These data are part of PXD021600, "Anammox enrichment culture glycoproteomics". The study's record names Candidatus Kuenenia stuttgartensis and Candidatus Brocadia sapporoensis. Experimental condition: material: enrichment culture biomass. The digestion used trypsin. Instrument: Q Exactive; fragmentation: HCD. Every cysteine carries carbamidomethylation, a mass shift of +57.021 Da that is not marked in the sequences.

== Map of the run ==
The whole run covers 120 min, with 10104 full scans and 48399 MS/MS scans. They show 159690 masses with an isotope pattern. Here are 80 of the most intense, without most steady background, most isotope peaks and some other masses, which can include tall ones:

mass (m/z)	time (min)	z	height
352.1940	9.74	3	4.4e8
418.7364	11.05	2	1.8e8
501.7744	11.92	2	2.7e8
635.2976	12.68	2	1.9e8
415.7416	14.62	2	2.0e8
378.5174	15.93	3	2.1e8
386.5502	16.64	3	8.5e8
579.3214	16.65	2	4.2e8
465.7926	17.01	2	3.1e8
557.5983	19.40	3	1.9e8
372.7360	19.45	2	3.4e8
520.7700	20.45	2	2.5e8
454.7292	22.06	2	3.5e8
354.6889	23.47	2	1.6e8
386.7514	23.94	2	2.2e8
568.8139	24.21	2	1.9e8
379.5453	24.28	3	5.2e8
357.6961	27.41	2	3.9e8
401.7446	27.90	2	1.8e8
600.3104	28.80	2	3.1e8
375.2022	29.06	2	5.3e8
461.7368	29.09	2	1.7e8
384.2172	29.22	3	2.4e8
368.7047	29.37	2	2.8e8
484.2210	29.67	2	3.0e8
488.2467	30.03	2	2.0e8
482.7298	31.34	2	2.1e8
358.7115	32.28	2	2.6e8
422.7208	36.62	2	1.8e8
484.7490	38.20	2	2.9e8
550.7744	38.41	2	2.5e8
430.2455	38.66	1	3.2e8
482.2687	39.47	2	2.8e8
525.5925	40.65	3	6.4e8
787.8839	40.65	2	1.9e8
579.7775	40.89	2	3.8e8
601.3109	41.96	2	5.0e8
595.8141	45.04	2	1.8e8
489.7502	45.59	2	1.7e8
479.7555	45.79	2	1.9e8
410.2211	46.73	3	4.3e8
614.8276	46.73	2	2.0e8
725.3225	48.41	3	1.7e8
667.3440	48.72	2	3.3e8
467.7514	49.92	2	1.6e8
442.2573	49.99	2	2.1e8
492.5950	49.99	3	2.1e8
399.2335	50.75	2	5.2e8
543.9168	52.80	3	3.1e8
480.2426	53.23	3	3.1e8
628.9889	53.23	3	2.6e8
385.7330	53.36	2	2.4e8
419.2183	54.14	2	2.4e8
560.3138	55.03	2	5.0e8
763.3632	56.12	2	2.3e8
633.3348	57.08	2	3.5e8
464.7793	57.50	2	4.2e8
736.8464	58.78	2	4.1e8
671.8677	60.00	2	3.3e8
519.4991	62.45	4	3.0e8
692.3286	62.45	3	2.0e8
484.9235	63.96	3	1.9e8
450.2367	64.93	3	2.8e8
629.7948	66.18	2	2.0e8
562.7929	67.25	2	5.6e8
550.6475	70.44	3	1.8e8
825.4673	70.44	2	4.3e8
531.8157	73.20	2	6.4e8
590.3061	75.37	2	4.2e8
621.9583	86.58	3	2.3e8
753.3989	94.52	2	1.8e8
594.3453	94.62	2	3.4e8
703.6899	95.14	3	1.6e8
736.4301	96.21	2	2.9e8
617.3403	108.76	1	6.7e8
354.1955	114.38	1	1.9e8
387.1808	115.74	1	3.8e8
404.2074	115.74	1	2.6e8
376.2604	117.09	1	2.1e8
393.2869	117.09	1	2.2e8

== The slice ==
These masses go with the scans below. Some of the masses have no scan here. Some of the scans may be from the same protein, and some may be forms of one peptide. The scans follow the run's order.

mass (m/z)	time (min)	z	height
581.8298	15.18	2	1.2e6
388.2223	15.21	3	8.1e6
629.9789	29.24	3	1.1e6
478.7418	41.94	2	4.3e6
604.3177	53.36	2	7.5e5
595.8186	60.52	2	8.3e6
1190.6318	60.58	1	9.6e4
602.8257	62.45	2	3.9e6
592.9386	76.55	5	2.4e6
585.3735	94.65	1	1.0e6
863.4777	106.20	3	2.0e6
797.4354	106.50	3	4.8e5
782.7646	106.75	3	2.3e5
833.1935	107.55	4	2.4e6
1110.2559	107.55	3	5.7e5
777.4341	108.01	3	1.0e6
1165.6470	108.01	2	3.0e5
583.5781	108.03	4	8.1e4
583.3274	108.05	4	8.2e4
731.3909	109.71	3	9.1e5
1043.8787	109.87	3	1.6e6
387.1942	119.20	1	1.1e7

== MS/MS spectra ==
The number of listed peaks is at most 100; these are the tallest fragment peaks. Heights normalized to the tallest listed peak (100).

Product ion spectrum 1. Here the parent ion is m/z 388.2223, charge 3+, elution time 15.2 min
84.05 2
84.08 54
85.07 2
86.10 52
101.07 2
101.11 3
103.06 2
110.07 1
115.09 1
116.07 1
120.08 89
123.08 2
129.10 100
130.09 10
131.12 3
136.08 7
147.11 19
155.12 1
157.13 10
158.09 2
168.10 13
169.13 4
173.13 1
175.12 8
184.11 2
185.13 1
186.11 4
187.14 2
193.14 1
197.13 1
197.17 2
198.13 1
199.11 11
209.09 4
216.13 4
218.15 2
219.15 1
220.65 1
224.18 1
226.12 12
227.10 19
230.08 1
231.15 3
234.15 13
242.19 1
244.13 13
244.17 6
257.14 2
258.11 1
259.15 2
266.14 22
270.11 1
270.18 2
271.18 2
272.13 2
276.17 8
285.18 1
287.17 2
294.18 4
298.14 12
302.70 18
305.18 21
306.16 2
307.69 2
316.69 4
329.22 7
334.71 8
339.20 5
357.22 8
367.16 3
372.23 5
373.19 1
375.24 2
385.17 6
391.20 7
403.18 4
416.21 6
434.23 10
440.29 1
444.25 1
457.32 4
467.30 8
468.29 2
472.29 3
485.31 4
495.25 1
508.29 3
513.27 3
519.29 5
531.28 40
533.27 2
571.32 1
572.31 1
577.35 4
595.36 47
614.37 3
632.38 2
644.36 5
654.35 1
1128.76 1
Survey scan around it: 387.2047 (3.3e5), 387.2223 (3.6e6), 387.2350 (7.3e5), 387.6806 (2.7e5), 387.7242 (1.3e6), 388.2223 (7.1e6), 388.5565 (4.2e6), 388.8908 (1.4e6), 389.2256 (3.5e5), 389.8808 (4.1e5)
Possible peptides: {"FKDKIPEASK": 0.99}
Protein: Hypothetical (Diheme) protein (KsCSTR_07890, Q1PZE6, Kuenenia stuttgartiensis)
Peaks accounted for:
84.05 → imm(E-H2O)
84.08 → imm(K-NH3)
86.10 → imm(L/I)
101.11 → imm(K)
120.08 → imm(F)
129.10 → y1-H2O
130.09 → y1-NH3
147.11 → y1
199.11 → int PE-CO
209.09 → int PE-H2O
216.13 → y2-H2O
227.10 → int PE
234.15 → y2
242.19 → int KI
244.13 → int KD
257.14 → y5-H2O^2+
259.15 → b2-NH3
266.14 → y5^2+
276.17 → b2
287.17 → y3-H2O
298.14 → int PEA
305.18 → y3
307.69 → b5-H2O^2+
316.69 → b5^2+
357.22 → int DKI
372.23 → int KDK
373.19 → b3-H2O
385.17 → int PEAS
391.20 → b3
416.21 → y4-H2O
434.23 → y4
444.25 → y8^2+
485.31 → int KDKI
508.29 → y9^2+
513.27 → y5-H2O
519.29 → b4
531.28 → y5
614.37 → b5-H2O
632.38 → b5
644.36 → y6

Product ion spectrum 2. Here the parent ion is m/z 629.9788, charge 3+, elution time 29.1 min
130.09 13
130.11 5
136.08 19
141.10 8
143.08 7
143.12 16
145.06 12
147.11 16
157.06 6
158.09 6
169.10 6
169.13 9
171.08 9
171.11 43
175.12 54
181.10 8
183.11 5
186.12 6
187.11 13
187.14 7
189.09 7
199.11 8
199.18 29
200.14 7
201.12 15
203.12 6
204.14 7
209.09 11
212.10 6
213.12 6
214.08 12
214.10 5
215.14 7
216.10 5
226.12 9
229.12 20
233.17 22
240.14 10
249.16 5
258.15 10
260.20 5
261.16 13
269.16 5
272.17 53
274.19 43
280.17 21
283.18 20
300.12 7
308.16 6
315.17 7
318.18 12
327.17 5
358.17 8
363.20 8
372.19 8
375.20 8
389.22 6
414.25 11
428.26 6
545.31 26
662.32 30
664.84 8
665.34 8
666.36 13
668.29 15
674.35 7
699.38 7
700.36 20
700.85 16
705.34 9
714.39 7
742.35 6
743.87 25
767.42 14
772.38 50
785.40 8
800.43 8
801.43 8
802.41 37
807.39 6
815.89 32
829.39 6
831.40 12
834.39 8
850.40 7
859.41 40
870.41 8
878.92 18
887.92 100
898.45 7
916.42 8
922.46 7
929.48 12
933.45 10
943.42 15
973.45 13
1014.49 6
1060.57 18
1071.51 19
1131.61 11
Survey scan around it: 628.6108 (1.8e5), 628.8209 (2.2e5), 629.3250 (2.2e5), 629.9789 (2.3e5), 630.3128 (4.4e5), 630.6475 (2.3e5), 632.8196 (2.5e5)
Possible peptides: {"IGSSGSATRGPDQEGLAER": 0.99}
Protein: Hypothetical (Diheme) protein (KsCSTR_07890, Q1PZE6, Kuenenia stuttgartiensis)
Peaks accounted for:
143.12 → a2
158.09 → y1-NH3
171.11 → b2
175.12 → y1
216.10 → int GSA
240.14 → b3-H2O
258.15 → b3
327.17 → b4-H2O
358.17 → y3-NH3
375.20 → y3
545.31 → y5
664.84 → y12^2+
665.34 → y12^2+ M+1
674.35 → y6
743.87 → y14^2+
772.38 → y15^2+
802.41 → y7
807.39 → y16-NH3^2+
815.89 → y16^2+
850.40 → y17-H2O^2+
859.41 → y17^2+
878.92 → y18-H2O^2+
887.92 → y18^2+
1014.49 → y9
1071.51 → y10

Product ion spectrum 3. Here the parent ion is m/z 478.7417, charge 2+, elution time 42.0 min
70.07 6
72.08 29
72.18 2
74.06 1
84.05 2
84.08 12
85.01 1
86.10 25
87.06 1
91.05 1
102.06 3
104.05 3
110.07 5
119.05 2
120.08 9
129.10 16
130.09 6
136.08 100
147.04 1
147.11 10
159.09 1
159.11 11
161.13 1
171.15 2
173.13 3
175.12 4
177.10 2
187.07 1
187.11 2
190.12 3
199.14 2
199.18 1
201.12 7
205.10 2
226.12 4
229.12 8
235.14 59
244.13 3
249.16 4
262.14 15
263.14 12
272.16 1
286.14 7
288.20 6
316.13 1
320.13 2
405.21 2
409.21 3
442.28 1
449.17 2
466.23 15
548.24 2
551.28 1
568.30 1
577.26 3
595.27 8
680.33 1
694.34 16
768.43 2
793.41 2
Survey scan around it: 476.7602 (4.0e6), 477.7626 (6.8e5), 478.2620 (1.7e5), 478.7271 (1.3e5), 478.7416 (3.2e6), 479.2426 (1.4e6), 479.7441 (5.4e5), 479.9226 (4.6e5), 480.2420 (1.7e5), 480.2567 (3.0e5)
Possible peptides: {"YVVEGFDK": 0.99}
Protein: Hypothetical (Diheme) protein (KsCSTR_07890, Q1PZE6, Kuenenia stuttgartiensis)
Peaks accounted for:
72.08 → imm(V)
84.05 → imm(E-H2O)
84.08 → imm(K-NH3)
102.06 → imm(E)
120.08 → imm(F)
129.10 → y1-H2O
130.09 → y1-NH3
136.08 → imm(Y)
147.11 → y1
171.15 → int VV-CO
177.10 → int GF-CO
187.07 → int EG
199.14 → int VV
201.12 → int VE-CO
205.10 → int GF
229.12 → int VE
235.14 → a2
244.13 → y2-H2O
262.14 → y2
263.14 → b2
286.14 → int VEG
320.13 → int GFD
409.21 → y3
449.17 → int EGFD
466.23 → y4
577.26 → y5-H2O
595.27 → y5
694.34 → y6
793.41 → y7

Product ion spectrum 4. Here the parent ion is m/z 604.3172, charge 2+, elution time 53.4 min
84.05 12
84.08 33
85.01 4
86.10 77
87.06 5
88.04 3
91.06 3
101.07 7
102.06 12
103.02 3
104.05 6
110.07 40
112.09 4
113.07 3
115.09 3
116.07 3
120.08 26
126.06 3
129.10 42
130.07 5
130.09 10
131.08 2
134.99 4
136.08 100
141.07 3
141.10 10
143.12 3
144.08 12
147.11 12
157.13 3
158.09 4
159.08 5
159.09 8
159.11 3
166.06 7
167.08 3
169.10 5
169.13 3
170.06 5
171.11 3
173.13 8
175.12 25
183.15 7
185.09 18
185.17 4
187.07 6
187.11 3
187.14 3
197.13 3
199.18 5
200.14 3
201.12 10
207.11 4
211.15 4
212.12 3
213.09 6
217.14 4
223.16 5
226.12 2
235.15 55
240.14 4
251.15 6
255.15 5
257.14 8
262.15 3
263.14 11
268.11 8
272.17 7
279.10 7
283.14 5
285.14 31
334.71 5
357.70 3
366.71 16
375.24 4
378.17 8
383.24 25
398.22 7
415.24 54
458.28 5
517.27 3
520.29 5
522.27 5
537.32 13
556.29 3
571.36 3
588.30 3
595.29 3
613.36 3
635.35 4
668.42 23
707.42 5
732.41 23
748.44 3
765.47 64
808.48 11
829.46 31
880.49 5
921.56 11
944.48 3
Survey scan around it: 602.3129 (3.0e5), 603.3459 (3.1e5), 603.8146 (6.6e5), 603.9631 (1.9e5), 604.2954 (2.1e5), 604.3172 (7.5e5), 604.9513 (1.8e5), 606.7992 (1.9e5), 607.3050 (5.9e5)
Possible peptides: {"VYDPPIM[Oxidation]LSR as its M+1 isotope": 0.99}
Protein: Hypothetical (Diheme) protein (KsCSTR_07890, Q1PZE6, Kuenenia stuttgartiensis)
Peaks accounted for:
86.10 → imm(L/I)
88.04 → imm(D)
104.05 → imm(M)
112.09 → imm(R-NH3)
136.08 → imm(Y)
158.09 → y1-NH3
175.12 → y1
235.15 → a2
262.15 → y2
263.14 → b2
334.71 → y6-CH4SO^2+
357.70 → y6-H2O^2+
366.71 → y6^2+
375.24 → y3
378.17 → b3
383.24 → y7-CH4SO^2+
415.24 → y7^2+
458.28 → y4-CH4SO
522.27 → y4
571.36 → y5-CH4SO
635.35 → y5
668.42 → y6-CH4SO
732.41 → y6
765.47 → y7-CH4SO
829.46 → y7
880.49 → y8-CH4SO
944.48 → y8

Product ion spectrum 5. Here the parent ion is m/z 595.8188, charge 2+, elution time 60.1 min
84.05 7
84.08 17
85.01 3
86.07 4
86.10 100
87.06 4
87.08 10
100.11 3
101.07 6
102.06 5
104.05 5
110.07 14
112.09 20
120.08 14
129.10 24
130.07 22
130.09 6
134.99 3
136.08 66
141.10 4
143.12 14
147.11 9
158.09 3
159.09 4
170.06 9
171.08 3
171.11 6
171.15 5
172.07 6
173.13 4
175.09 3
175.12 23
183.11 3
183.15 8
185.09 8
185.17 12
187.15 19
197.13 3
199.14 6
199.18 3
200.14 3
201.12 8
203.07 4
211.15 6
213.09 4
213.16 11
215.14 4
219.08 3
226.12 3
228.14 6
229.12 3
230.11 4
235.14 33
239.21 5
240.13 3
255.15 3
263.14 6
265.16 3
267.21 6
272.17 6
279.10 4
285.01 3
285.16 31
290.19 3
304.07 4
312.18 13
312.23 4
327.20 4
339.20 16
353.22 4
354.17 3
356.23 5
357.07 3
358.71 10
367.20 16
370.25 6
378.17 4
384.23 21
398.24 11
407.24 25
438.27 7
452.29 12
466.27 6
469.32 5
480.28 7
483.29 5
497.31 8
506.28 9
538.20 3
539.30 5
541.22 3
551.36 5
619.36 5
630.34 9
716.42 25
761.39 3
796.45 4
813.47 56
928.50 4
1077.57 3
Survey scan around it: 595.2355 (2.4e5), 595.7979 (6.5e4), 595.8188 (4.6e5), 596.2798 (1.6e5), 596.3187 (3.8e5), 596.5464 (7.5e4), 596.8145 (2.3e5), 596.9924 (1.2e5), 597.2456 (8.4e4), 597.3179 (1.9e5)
Possible peptides: {"VYDPPIMLSR": 0.99}
Protein: Hypothetical (Diheme) protein (KsCSTR_07890, Q1PZE6, Kuenenia stuttgartiensis)
Peaks accounted for:
86.10 → imm(L/I)
104.05 → imm(M)
112.09 → imm(R-NH3)
136.08 → imm(Y)
158.09 → y1-NH3
175.12 → y1
235.14 → a2
263.14 → b2
358.71 → y6^2+
378.17 → b3
407.24 → y7^2+
506.28 → y4
619.36 → y5
716.42 → y6
796.45 → y7-NH3
813.47 → y7
928.50 → y8

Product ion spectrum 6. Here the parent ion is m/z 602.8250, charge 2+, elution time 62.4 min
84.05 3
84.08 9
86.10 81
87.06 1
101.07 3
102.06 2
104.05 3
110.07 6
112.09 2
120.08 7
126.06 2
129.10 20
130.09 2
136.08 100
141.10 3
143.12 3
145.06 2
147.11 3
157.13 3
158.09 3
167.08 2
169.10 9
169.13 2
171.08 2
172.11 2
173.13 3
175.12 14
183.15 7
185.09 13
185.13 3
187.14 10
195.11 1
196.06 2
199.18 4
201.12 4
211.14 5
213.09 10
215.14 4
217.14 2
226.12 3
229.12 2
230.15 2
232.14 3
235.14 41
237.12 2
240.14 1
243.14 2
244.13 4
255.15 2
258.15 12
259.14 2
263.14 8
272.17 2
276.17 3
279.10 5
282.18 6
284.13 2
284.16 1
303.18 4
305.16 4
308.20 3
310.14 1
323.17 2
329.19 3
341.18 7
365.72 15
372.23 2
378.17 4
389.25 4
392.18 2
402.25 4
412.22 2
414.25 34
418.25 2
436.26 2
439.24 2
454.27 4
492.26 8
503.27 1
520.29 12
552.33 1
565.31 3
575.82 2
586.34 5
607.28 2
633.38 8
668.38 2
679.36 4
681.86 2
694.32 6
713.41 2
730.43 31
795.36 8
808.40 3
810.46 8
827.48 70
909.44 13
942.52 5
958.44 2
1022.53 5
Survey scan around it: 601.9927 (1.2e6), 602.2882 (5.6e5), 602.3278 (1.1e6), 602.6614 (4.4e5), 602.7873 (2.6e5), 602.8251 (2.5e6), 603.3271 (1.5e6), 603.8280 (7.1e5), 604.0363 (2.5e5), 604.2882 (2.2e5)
Possible peptides: {"VYDPPIMLSR[Methyl]": 0.40}
Protein: Hypothetical (Diheme) protein (KsCSTR_07890, Q1PZE6, Kuenenia stuttgartiensis), if the peptide is right
Peaks accounted for:
86.10 → imm(L/I)
104.05 → imm(M)
136.08 → imm(Y)
172.11 → y1-NH3
173.13 → int LS-CO
183.15 → int PI-CO
185.09 → int DP-CO
195.11 → int PP
201.12 → int LS
211.14 → int PI
213.09 → int DP
235.14 → a2
259.14 → y2-NH3
263.14 → b2
276.17 → y2
279.10 → int YD
308.20 → int PPI
310.14 → int DPP
365.72 → y6^2+
372.23 → y3-NH3
378.17 → b3
389.25 → y3
414.25 → y7^2+
439.24 → int PPIM
503.27 → y4-NH3
520.29 → y4
552.33 → int PPIML
633.38 → y5
713.41 → y6-NH3
730.43 → y6
810.46 → y7-NH3
827.48 → y7
942.52 → y8

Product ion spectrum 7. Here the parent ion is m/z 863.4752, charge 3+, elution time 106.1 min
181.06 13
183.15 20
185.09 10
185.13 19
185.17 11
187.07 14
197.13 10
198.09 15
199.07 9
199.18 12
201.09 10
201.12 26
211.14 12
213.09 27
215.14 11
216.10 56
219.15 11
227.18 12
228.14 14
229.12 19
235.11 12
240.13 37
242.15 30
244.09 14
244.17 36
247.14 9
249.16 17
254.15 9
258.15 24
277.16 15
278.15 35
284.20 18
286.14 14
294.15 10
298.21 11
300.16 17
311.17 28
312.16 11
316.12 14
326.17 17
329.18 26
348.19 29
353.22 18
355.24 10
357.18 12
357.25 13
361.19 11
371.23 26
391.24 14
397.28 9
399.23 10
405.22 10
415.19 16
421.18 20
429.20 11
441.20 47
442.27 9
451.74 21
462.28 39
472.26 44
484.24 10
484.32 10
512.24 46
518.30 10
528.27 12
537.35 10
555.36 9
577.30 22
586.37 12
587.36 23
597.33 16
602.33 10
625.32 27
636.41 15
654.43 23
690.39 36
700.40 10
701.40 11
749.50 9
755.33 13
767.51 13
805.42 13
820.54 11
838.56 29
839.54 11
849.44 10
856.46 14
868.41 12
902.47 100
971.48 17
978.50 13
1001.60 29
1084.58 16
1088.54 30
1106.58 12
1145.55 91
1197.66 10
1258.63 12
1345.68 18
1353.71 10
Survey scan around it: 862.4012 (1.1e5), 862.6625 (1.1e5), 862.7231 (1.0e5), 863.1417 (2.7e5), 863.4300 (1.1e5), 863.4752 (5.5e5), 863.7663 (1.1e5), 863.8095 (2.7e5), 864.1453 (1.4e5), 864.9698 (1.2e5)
Possible peptides: {"EKILAVLAYLQSLGGEPDLDAIMK as its M+1 isotope": 0.80, "EKILAVLAYLQ[Deamidated]SLGGEPDLDAIMK": 0.20}
Protein: Hypothetical (Diheme) protein (KsCSTR_07890, Q1PZE6, Kuenenia stuttgartiensis)
Fragments explained for the first candidate:
228.14 → int LGG
240.13 → b2-H2O
244.09 → int GGE
258.15 → b2
278.15 → y2
284.20 → int LAV
298.21 → int ILA
300.16 → int LDA
311.17 → int LQS-H2O
326.17 → int PDL
329.18 → int LQS
348.19 → int LAY
353.22 → b3-H2O
355.24 → int AVLA
357.18 → int LGGE
371.23 → b3
391.24 → y3
397.28 → int ILAV
405.22 → int YLQ
415.19 → int DLDA
441.20 → int PDLD
442.27 → int LQSL
451.74 → y8^2+
462.28 → y4
484.32 → b4
512.24 → int PDLDA
537.35 → b5-H2O
555.36 → b5
577.30 → y5
625.32 → int PDLDAI
636.41 → b6-H2O
654.43 → b6
690.39 → y6
749.50 → b7-H2O
767.51 → b7
805.42 → y7
820.54 → b8-H2O
902.47 → y8
1001.60 → b9
1088.54 → y10
1145.55 → y11
1258.63 → y12
1345.68 → y13

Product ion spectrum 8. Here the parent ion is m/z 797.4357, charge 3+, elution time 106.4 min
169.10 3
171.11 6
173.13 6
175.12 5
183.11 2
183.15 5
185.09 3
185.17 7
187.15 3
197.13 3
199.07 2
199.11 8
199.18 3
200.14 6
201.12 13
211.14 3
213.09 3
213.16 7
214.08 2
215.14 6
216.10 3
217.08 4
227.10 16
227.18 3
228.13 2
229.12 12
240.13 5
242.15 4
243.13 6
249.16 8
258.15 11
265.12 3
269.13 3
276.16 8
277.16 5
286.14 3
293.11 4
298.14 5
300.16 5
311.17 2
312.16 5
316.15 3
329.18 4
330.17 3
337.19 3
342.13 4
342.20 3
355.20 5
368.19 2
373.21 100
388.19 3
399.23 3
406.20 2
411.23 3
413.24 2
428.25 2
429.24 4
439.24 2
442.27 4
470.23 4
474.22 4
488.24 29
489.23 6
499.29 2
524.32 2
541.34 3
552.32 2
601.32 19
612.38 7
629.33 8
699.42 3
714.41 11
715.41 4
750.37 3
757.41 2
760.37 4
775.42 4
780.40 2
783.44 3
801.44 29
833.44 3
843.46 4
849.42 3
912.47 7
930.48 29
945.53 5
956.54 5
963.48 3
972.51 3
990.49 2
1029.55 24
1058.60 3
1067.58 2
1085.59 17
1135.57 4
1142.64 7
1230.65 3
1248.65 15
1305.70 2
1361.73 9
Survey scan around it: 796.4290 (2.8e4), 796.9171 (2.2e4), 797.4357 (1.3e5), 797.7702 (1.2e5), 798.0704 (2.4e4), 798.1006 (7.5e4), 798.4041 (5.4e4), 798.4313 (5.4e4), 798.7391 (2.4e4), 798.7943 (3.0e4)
Possible peptides: {"AKELGLSSGLEYLVESIIDPEK": 0.99}
Protein: Hypothetical (Diheme) protein (KsCSTR_07890, Q1PZE6, Kuenenia stuttgartiensis)
Peaks accounted for:
171.11 → int LG
173.13 → int LS-CO
183.11 → b2-NH3
185.09 → int DP-CO
185.17 → int LV-CO
199.07 → int ES-H2O
199.11 → int PE-CO
199.18 → int II-CO
200.14 → b2
201.12 → int LS
213.09 → int DP
213.16 → int LV
215.14 → int EL-CO
217.08 → int ES
227.10 → int PE
227.18 → int II
229.12 → int VE
243.13 → int EL
249.16 → int YL-CO
258.15 → y2-H2O
265.12 → int EY-CO
276.16 → y2
277.16 → int YL
293.11 → int EY
298.14 → int VES-H2O
300.16 → int ELG
311.17 → b3-H2O
312.16 → b3-NH3
316.15 → int VES
329.18 → b3
330.17 → int ESI
342.13 → int DPE
342.20 → int LVE
355.20 → y3-H2O
373.21 → y3
388.19 → int LEY-H2O
406.20 → int LEY
413.24 → int ELGL
428.25 → int KELG
429.24 → int LVES
442.27 → b4
470.23 → y4-H2O
488.24 → y4
499.29 → b5
601.32 → y5
612.38 → b6
714.41 → y6
783.44 → y7-H2O
801.44 → y7
843.46 → b9
912.47 → y8-H2O
930.48 → y8
956.54 → b10
1029.55 → y9
1067.58 → b11-H2O
1085.59 → b11
1142.64 → y10
1230.65 → b12-H2O
1248.65 → b12
1305.70 → y11
1361.73 → b13

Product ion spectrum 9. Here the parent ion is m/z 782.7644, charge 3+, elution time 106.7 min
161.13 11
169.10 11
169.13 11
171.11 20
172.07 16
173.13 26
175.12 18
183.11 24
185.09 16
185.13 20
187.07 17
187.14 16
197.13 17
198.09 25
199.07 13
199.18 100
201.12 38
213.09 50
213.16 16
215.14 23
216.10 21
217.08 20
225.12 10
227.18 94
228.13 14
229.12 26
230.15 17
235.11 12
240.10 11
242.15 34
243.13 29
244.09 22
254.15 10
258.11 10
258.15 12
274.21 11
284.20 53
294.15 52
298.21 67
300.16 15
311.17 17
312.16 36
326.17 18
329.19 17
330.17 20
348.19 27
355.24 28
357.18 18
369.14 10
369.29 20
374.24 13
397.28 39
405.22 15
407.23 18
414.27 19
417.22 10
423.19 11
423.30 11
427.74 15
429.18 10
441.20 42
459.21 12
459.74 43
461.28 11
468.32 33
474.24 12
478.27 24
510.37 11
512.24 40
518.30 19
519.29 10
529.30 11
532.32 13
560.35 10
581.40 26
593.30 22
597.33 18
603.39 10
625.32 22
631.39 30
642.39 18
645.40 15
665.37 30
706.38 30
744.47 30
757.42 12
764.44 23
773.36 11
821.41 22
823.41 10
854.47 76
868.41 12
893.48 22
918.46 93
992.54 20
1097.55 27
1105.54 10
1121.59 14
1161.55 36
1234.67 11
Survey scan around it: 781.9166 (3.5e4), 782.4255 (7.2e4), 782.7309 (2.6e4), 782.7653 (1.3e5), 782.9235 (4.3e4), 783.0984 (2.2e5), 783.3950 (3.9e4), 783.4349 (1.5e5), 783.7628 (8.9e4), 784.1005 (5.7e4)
Possible peptides: {"ILAVLAYLQSLGGEPDLDAIM[Oxidation]K": 0.99}
Protein: Hypothetical (Diheme) protein (KsCSTR_07890, Q1PZE6, Kuenenia stuttgartiensis)
Peaks accounted for:
199.18 → a2
227.18 → b2
228.13 → int LGG
230.15 → y2-CH4SO
244.09 → int GGE
258.15 → int SLG
284.20 → int LAV
294.15 → y2
298.21 → b3
300.16 → int LDA
311.17 → int LQS-H2O
326.17 → int PDL
329.19 → int LQS
348.19 → int LAY
355.24 → int AVLA
357.18 → int LGGE
369.29 → a4
397.28 → b4
405.22 → int YLQ
407.23 → y3
414.27 → y4-CH4SO
427.74 → y8-CH4SO^2+
441.20 → int PDLD
459.74 → y8^2+
461.28 → int LAYL
478.27 → y4
510.37 → b5
512.24 → int PDLDA
529.30 → y5-CH4SO
581.40 → b6
593.30 → y5
642.39 → y6-CH4SO
706.38 → y6
744.47 → b7
821.41 → y7
854.47 → y8-CH4SO
918.46 → y8
1097.55 → y11-CH4SO
1161.55 → y11

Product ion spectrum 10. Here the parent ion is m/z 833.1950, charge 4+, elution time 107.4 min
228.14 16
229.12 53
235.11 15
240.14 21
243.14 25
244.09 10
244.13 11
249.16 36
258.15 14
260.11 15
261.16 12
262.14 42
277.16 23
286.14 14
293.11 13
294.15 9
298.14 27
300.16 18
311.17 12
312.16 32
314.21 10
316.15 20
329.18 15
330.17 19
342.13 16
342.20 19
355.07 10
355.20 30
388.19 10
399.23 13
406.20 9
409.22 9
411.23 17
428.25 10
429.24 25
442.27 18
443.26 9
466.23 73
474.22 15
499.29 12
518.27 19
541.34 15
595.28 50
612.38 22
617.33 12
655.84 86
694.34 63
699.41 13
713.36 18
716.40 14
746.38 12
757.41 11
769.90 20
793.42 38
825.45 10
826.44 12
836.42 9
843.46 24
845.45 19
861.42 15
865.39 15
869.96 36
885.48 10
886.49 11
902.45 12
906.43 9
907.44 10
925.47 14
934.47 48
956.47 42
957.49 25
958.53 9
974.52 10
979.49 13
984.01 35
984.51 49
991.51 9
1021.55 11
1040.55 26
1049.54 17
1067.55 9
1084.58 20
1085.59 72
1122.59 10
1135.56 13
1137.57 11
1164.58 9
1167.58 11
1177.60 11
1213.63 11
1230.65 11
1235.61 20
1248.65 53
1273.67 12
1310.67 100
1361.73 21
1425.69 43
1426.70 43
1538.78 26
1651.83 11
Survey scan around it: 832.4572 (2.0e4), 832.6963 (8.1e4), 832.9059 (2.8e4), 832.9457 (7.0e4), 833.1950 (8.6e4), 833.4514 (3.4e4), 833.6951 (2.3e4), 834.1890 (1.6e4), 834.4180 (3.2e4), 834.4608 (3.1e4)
Possible peptides: {"AKELGLSSGLEYLVESIIDPEKYVVEGFDK as its M+2 isotope": 0.99}
Protein: Hypothetical (Diheme) protein (KsCSTR_07890, Q1PZE6, Kuenenia stuttgartiensis)
Peaks accounted for:
229.12 → int VE
240.14 → int KE-H2O
243.14 → int EL
244.13 → y2-H2O
249.16 → int YL-CO
258.15 → int KE
262.14 → y2
277.16 → int YL
286.14 → int VEG
293.11 → int EY
298.14 → y5^2+
300.16 → int ELG
311.17 → b3-H2O
312.16 → b3-NH3
314.21 → int SII
316.15 → int VES
329.18 → b3
330.17 → int ESI
342.13 → int DPE
342.20 → int LVE
355.20 → int PEK
388.19 → int LEY-H2O
406.20 → int LEY
428.25 → int KELG
429.24 → int LVES
442.27 → b4
466.23 → y4
499.29 → b5
518.27 → int PEKY
595.28 → y5
612.38 → b6
617.33 → int PEKYV
655.84 → y11^2+
694.34 → y6
699.41 → b7
713.36 → y12^2+
716.40 → int PEKYVV
769.90 → y13^2+
793.42 → y7
825.45 → b9-H2O
826.44 → y14^2+
843.46 → b9
869.96 → y15^2+
886.49 → b17-H2O^2+
925.47 → y16-H2O^2+
934.47 → y16^2+
956.47 → y8
984.01 → y17^2+
984.51 → y17^2+ M+1
1040.55 → y18^2+
1049.54 → b20-NH3^2+
1084.58 → y9
1085.59 → b11
1122.59 → b21^2+
1177.60 → y20-H2O^2+
1213.63 → y10
1230.65 → b12-H2O
1248.65 → b12
1310.67 → y11
1361.73 → b13
1425.69 → y12
1426.70 → y12 M+1
1538.78 → y13

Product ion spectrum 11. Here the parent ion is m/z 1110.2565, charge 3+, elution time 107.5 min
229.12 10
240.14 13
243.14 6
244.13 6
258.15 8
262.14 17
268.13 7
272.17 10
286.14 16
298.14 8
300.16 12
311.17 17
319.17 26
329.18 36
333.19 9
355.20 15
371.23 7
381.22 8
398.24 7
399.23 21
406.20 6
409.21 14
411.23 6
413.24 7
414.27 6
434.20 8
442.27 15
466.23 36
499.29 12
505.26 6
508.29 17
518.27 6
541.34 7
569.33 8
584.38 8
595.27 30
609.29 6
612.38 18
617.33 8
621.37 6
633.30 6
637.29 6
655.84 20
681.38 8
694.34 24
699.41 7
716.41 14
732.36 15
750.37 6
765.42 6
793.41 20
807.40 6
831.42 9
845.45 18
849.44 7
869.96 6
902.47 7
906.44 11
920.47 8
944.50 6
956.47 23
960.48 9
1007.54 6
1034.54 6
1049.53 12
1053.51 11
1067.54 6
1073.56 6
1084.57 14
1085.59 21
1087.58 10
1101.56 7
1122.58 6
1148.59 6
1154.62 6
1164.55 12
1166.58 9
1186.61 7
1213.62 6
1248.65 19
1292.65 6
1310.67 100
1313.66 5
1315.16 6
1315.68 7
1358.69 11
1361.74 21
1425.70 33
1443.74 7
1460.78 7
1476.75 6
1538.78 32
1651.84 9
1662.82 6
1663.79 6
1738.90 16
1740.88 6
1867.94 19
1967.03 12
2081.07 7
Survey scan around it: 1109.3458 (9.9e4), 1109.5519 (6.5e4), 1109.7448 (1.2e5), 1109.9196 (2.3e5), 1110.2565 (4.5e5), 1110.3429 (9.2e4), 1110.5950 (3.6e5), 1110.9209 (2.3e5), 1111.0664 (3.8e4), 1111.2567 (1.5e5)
Possible peptides: {"AKELGLSSGLEYLVESIIDPEKYVVEGFDK as its M+1 isotope": 0.99}
Protein: Hypothetical (Diheme) protein (KsCSTR_07890, Q1PZE6, Kuenenia stuttgartiensis)
Peaks accounted for:
229.12 → int VE
240.14 → int KE-H2O
243.14 → int EL
244.13 → y2-H2O
258.15 → int KE
262.14 → y2
268.13 → int VEG-H2O
286.14 → int VEG
298.14 → y5^2+
300.16 → int ELG
311.17 → b3-H2O
329.18 → b3
355.20 → int PEK
371.23 → int KEL
406.20 → int LEY
409.21 → y3
413.24 → int ELGL
414.27 → a4
442.27 → b4
466.23 → y4
499.29 → b5
518.27 → int PEKY
584.38 → a6
595.27 → y5
612.38 → b6
617.33 → int PEKYV
655.84 → y11^2+
681.38 → b13^2+
694.34 → y6
699.41 → b7
716.41 → int PEKYVV
793.41 → y7
869.96 → y15^2+
956.47 → y8
1067.54 → y9-NH3
1084.57 → y9
1085.59 → b11
1122.58 → b21^2+
1213.62 → y10
1248.65 → b12
1292.65 → y11-H2O
1310.67 → y11
1315.16 → y23^2+
1358.69 → y24^2+
1361.74 → b13
1425.70 → y12
1443.74 → y26^2+
1538.78 → y13
1651.84 → y14
1738.90 → y15
1867.94 → y16
1967.03 → y17

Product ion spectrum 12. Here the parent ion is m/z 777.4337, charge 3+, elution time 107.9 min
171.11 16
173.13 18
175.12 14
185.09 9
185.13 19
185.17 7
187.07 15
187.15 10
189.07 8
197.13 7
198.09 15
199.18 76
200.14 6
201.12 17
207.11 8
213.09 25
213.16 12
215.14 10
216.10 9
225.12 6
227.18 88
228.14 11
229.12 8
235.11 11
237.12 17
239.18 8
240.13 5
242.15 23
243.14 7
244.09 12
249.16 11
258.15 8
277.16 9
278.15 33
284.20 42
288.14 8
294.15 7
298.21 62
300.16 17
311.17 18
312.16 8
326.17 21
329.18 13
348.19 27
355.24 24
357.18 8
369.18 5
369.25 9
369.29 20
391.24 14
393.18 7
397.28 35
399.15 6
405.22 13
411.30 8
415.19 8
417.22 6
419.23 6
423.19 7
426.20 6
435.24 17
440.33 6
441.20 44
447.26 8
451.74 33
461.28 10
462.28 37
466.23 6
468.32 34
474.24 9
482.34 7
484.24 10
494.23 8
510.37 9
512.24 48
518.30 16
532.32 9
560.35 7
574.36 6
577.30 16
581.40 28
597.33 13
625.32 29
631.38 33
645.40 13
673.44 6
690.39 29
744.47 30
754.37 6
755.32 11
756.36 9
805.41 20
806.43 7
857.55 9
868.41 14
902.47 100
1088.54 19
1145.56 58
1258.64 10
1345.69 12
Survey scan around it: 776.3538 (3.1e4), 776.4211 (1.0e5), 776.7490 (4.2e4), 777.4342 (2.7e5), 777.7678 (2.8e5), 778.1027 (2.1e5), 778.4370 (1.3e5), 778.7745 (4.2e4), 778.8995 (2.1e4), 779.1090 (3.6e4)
Compared with scan 9, this peptide measures about 15.99 Da lighter. Shared peaks include that scan's b2, b3, b4, b5, b6 and b7. Shifted by that mass: that scan's y2 to 278.15, y3 to 391.24, y4 to 462.28, y5 to 577.30, y6 to 690.39.
Possible peptides: {"ILAVLAYLQSLGGEPDLDAIMK": 0.99}
Protein: Hypothetical (Diheme) protein (KsCSTR_07890, Q1PZE6, Kuenenia stuttgartiensis)
Peaks accounted for:
171.11 → int AV
173.13 → int SL-CO
185.09 → int PD-CO
185.13 → int LA
185.17 → int VL-CO
187.07 → int GE
198.09 → int QS-H2O
199.18 → a2
201.12 → int SL
207.11 → int AY-CO
213.09 → int PD
213.16 → int VL
216.10 → int QS
227.18 → b2
228.14 → int LGG
229.12 → int DL
235.11 → int AY
240.13 → int SLG-H2O
242.15 → int LQ
244.09 → int GGE
249.16 → int YL-CO
258.15 → int SLG
277.16 → int YL
278.15 → y2
284.20 → int LAV
298.21 → b3
300.16 → int LDA
311.17 → int LQS-H2O
326.17 → int PDL
329.18 → int LQS
348.19 → int LAY
355.24 → int AVLA
357.18 → int LGGE
369.29 → a4
391.24 → y3
397.28 → b4
399.15 → int GEPD
405.22 → int YLQ
415.19 → int DLDA
441.20 → int PDLD
447.26 → int VLAY
451.74 → y8^2+
461.28 → int LAYL
462.28 → y4
510.37 → b5
512.24 → int PDLDA
577.30 → y5
581.40 → b6
625.32 → int PDLDAI
690.39 → y6
744.47 → b7
805.41 → y7
857.55 → b8
902.47 → y8
1088.54 → y10
1145.56 → y11
1258.64 → y12
1345.69 → y13

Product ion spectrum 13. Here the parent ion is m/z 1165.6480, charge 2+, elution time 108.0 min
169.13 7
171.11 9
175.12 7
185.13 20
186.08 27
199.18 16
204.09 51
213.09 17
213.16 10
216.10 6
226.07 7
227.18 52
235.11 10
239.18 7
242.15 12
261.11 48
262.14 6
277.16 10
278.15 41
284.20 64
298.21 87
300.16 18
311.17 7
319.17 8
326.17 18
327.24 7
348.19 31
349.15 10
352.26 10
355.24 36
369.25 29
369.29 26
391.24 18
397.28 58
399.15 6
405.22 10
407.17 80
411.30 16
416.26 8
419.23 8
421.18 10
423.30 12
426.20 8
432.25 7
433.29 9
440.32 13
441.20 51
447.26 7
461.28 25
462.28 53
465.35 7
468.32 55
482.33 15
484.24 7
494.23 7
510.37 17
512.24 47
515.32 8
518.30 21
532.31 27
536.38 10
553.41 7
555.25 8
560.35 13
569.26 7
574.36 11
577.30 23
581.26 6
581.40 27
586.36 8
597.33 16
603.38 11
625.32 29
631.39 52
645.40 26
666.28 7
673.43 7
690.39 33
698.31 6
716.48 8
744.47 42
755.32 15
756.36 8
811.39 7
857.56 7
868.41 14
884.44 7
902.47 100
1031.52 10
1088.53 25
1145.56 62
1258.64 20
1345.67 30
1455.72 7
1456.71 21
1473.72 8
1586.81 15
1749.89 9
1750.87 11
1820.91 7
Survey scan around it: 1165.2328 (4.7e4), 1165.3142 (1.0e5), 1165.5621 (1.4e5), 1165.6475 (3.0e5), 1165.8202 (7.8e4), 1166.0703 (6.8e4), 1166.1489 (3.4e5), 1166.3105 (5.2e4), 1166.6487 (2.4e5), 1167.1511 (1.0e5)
Same neutral mass as scan 12, in a different charge state and at about the same time. The peaks in common include scan 12's y4, y5, y6, y8, y10, y11, y12 and y13.
Possible peptides: {"ILAVLAYLQSLGGEPDLDAIMK": 0.99}
Protein: Hypothetical (Diheme) protein (KsCSTR_07890, Q1PZE6, Kuenenia stuttgartiensis)
Peaks accounted for:
199.18 → a2
227.18 → b2
278.15 → y2
284.20 → int LAV
298.21 → b3
300.16 → int LDA
326.17 → int PDL
348.19 → int LAY
355.24 → int AVLA
369.29 → a4
391.24 → y3
397.28 → b4
399.15 → int GEPD
405.22 → int YLQ
441.20 → int PDLD
447.26 → int VLAY
461.28 → int LAYL
462.28 → y4
510.37 → b5
512.24 → int PDLDA
553.41 → a6
577.30 → y5
581.40 → b6
625.32 → int PDLDAI
690.39 → y6
744.47 → b7
857.56 → b8
902.47 → y8
1031.52 → y9
1088.53 → y10
1145.56 → y11
1258.64 → y12
1345.67 → y13
1455.72 → y14-H2O
1456.71 → y14-NH3
1473.72 → y14
1586.81 → y15
1749.89 → y16
1820.91 → y17

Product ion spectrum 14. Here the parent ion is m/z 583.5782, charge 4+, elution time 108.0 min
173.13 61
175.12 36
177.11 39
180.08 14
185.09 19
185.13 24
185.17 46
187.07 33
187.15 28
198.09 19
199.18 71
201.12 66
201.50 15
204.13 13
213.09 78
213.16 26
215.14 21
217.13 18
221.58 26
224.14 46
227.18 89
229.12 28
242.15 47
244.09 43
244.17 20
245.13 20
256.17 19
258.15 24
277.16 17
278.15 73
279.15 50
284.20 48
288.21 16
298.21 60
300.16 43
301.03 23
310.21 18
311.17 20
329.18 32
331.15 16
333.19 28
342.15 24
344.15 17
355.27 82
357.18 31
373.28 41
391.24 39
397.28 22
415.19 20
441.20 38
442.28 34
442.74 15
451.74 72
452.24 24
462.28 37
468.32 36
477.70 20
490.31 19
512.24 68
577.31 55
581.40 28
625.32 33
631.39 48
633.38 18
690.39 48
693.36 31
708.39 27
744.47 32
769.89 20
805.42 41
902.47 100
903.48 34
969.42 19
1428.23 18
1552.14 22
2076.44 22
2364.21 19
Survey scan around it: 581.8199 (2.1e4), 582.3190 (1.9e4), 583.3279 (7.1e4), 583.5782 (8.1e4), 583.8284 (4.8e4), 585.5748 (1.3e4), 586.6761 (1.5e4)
Possible peptides: {"ILAVLAYLQSLGGEPDLDAIMK as its M+1 isotope": 0.98}
Protein: Hypothetical (Diheme) protein (KsCSTR_07890, Q1PZE6, Kuenenia stuttgartiensis)
Peaks accounted for:
199.18 → a2
227.18 → b2
244.09 → int GGE
258.15 → int SLG
278.15 → y2
284.20 → int LAV
298.21 → b3
300.16 → int LDA
311.17 → int LQS-H2O
329.18 → int LQS
344.15 → int DLD
357.18 → int LGGE
391.24 → y3
397.28 → b4
415.19 → int DLDA
441.20 → int PDLD
451.74 → y8^2+
462.28 → y4
512.24 → int PDLDA
577.31 → y5
581.40 → b6
625.32 → int PDLDAI
690.39 → y6
744.47 → b7
805.42 → y7
902.47 → y8

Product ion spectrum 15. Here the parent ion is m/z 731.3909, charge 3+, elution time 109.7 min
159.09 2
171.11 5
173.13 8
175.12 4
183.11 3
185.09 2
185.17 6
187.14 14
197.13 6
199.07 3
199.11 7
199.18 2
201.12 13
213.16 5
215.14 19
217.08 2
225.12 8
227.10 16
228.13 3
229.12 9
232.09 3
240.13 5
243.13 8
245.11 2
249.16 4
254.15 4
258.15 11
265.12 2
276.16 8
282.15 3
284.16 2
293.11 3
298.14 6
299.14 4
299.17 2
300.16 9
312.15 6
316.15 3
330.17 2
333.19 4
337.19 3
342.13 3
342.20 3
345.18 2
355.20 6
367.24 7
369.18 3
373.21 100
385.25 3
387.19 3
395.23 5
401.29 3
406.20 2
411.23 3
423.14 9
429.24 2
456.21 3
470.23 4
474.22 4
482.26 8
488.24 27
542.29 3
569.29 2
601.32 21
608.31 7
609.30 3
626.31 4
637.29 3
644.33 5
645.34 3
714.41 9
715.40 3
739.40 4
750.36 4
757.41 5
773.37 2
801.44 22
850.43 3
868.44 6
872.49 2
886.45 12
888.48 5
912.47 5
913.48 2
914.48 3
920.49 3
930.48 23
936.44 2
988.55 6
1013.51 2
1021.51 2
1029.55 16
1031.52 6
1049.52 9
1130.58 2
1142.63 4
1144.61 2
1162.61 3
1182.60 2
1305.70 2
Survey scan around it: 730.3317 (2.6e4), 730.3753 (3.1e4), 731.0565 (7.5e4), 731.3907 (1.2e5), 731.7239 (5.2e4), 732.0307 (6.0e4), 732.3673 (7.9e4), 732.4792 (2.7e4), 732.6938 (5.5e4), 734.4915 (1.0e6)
Possible peptides: {"ELGLSSGLEYLVESIIDPEK as its M+1 isotope": 0.99}
Protein: Hypothetical (Diheme) protein (KsCSTR_07890, Q1PZE6, Kuenenia stuttgartiensis)
Peaks accounted for:
171.11 → int LG
173.13 → int LS-CO
183.11 → int LS-H2O
185.17 → int LV-CO
199.07 → int ES-H2O
199.11 → int PE-CO
201.12 → int LS
213.16 → int LV
215.14 → a2
217.08 → int ES
225.12 → b2-H2O
227.10 → int PE
229.12 → int VE
232.09 → int SSG
243.13 → b2
258.15 → y2-H2O
265.12 → int EY-CO
276.16 → y2
282.15 → b3-H2O
293.11 → int EY
298.14 → int VES-H2O
300.16 → b3
312.15 → int ESI-H2O
316.15 → int VES
330.17 → int ESI
342.13 → int DPE
342.20 → int LVE
345.18 → int GLSS
355.20 → y3-H2O
373.21 → y3
387.19 → int SGLE
395.23 → b4-H2O
406.20 → int LEY
429.24 → int LVES
470.23 → y4-H2O
482.26 → b5-H2O
488.24 → y4
569.29 → b6-H2O
601.32 → y5
626.31 → b7-H2O
644.33 → b7
714.41 → y6
739.40 → b8-H2O
757.41 → b8
801.44 → y7
868.44 → b9-H2O
886.45 → b9
912.47 → y8-H2O
930.48 → y8
1029.55 → y9
1031.52 → b10-H2O
1049.52 → b10
1142.63 → y10
1162.61 → b11
1305.70 → y11

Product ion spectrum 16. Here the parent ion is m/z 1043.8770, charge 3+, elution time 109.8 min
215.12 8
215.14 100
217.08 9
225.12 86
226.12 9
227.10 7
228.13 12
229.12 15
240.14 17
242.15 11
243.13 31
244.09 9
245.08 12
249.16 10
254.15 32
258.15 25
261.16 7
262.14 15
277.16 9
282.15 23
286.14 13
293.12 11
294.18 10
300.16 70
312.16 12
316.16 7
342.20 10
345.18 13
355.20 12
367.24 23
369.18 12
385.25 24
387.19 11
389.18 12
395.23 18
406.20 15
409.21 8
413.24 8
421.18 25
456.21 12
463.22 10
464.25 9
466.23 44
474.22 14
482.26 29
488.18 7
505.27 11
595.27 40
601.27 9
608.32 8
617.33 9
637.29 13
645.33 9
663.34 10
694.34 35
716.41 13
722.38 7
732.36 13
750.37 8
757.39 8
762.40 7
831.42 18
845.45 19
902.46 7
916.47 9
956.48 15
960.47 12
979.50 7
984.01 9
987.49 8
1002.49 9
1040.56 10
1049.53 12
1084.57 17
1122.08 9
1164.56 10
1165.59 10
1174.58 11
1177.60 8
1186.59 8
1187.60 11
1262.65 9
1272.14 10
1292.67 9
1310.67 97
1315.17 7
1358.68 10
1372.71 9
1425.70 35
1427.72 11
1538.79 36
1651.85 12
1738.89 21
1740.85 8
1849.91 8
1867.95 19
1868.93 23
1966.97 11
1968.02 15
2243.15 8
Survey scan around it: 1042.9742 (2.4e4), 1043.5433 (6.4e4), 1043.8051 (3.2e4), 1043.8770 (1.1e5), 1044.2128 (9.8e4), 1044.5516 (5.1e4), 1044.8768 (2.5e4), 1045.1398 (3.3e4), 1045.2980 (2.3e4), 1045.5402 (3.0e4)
Possible peptides: {"ELGLSSGLEYLVESIIDPEKYVVEGFDK as its M+1 isotope": 0.99}
Protein: Hypothetical (Diheme) protein (KsCSTR_07890, Q1PZE6, Kuenenia stuttgartiensis)
Peaks accounted for:
215.14 → a2
217.08 → int ES
225.12 → b2-H2O
227.10 → int PE
229.12 → int VE
240.14 → int EK-H2O
243.13 → b2
249.16 → int YL-CO
258.15 → int EK
262.14 → y2
277.16 → int YL
282.15 → b3-H2O
286.14 → int VEG
293.12 → int EY
300.16 → b3
342.20 → int LVE
345.18 → int GLSS
355.20 → int PEK
385.25 → a4
387.19 → int SGLE
395.23 → b4-H2O
406.20 → int LEY
409.21 → y3
413.24 → b4
463.22 → int GLEY
466.23 → y4
482.26 → b5-H2O
505.27 → int EYLV
595.27 → y5
617.33 → int PEKYV
694.34 → y6
757.39 → b8
956.48 → y8
984.01 → y17^2+
1040.56 → y18^2+
1049.53 → b10
1084.57 → y9
1122.08 → y19^2+
1177.60 → y20-H2O^2+
1186.59 → y20^2+
1262.65 → y22-H2O^2+
1292.67 → y11-H2O
1310.67 → y11
1315.17 → y23^2+
1358.68 → y24^2+
1372.71 → b13-H2O
1425.70 → y12
1538.79 → y13
1651.85 → y14
1738.89 → y15
1849.91 → y16-H2O
1867.95 → y16
1966.97 → y17
2243.15 → y19

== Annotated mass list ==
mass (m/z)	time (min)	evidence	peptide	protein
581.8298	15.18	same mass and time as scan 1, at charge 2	FKDKIPEASK	Hypothetical (Diheme) protein (Q1PZE6)
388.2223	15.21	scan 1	FKDKIPEASK	Hypothetical (Diheme) protein (Q1PZE6)
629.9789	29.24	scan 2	IGSSGSATRGPDQEGLAER	Hypothetical (Diheme) protein (Q1PZE6)
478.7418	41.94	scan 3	YVVEGFDK	Hypothetical (Diheme) protein (Q1PZE6)
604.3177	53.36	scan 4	VYDPPIM[Oxidation]LSR as its M+1 isotope	Hypothetical (Diheme) protein (Q1PZE6)
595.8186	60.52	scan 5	VYDPPIMLSR	Hypothetical (Diheme) protein (Q1PZE6)
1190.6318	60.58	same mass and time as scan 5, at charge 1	VYDPPIMLSR	Hypothetical (Diheme) protein (Q1PZE6)
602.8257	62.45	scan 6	VYDPPIMLSR[Methyl] (only a guess)	Hypothetical (Diheme) protein (Q1PZE6), if the peptide is right
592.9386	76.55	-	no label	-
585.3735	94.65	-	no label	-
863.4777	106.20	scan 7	EKILAVLAYLQSLGGEPDLDAIMK as its M+1 isotope (uncertain)	Hypothetical (Diheme) protein (Q1PZE6)
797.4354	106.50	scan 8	AKELGLSSGLEYLVESIIDPEK	Hypothetical (Diheme) protein (Q1PZE6)
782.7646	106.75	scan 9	ILAVLAYLQSLGGEPDLDAIM[Oxidation]K	Hypothetical (Diheme) protein (Q1PZE6)
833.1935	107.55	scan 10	AKELGLSSGLEYLVESIIDPEKYVVEGFDK as its M+2 isotope	Hypothetical (Diheme) protein (Q1PZE6)
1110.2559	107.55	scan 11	AKELGLSSGLEYLVESIIDPEKYVVEGFDK as its M+1 isotope	Hypothetical (Diheme) protein (Q1PZE6)
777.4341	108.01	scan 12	ILAVLAYLQSLGGEPDLDAIMK	Hypothetical (Diheme) protein (Q1PZE6)
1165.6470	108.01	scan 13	ILAVLAYLQSLGGEPDLDAIMK	Hypothetical (Diheme) protein (Q1PZE6)
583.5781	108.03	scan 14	ILAVLAYLQSLGGEPDLDAIMK as its M+1 isotope	Hypothetical (Diheme) protein (Q1PZE6)
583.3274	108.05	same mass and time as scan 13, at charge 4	ILAVLAYLQSLGGEPDLDAIMK	Hypothetical (Diheme) protein (Q1PZE6)
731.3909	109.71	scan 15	ELGLSSGLEYLVESIIDPEK as its M+1 isotope	Hypothetical (Diheme) protein (Q1PZE6)
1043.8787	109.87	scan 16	ELGLSSGLEYLVESIIDPEKYVVEGFDK as its M+1 isotope	Hypothetical (Diheme) protein (Q1PZE6)
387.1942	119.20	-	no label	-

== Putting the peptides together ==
- Scans 1, 2, 3, 4, 5, 7, 8, 9, 10, 11, 12, 13, 14, 15 and 16: 10 peptides of Hypothetical (Diheme) protein (KsCSTR_07890, Q1PZE6, Kuenenia stuttgartiensis). These scans cover residues 62-80, 85-114 and 119-162 of its 316 residues. Scan 6 may belong here too.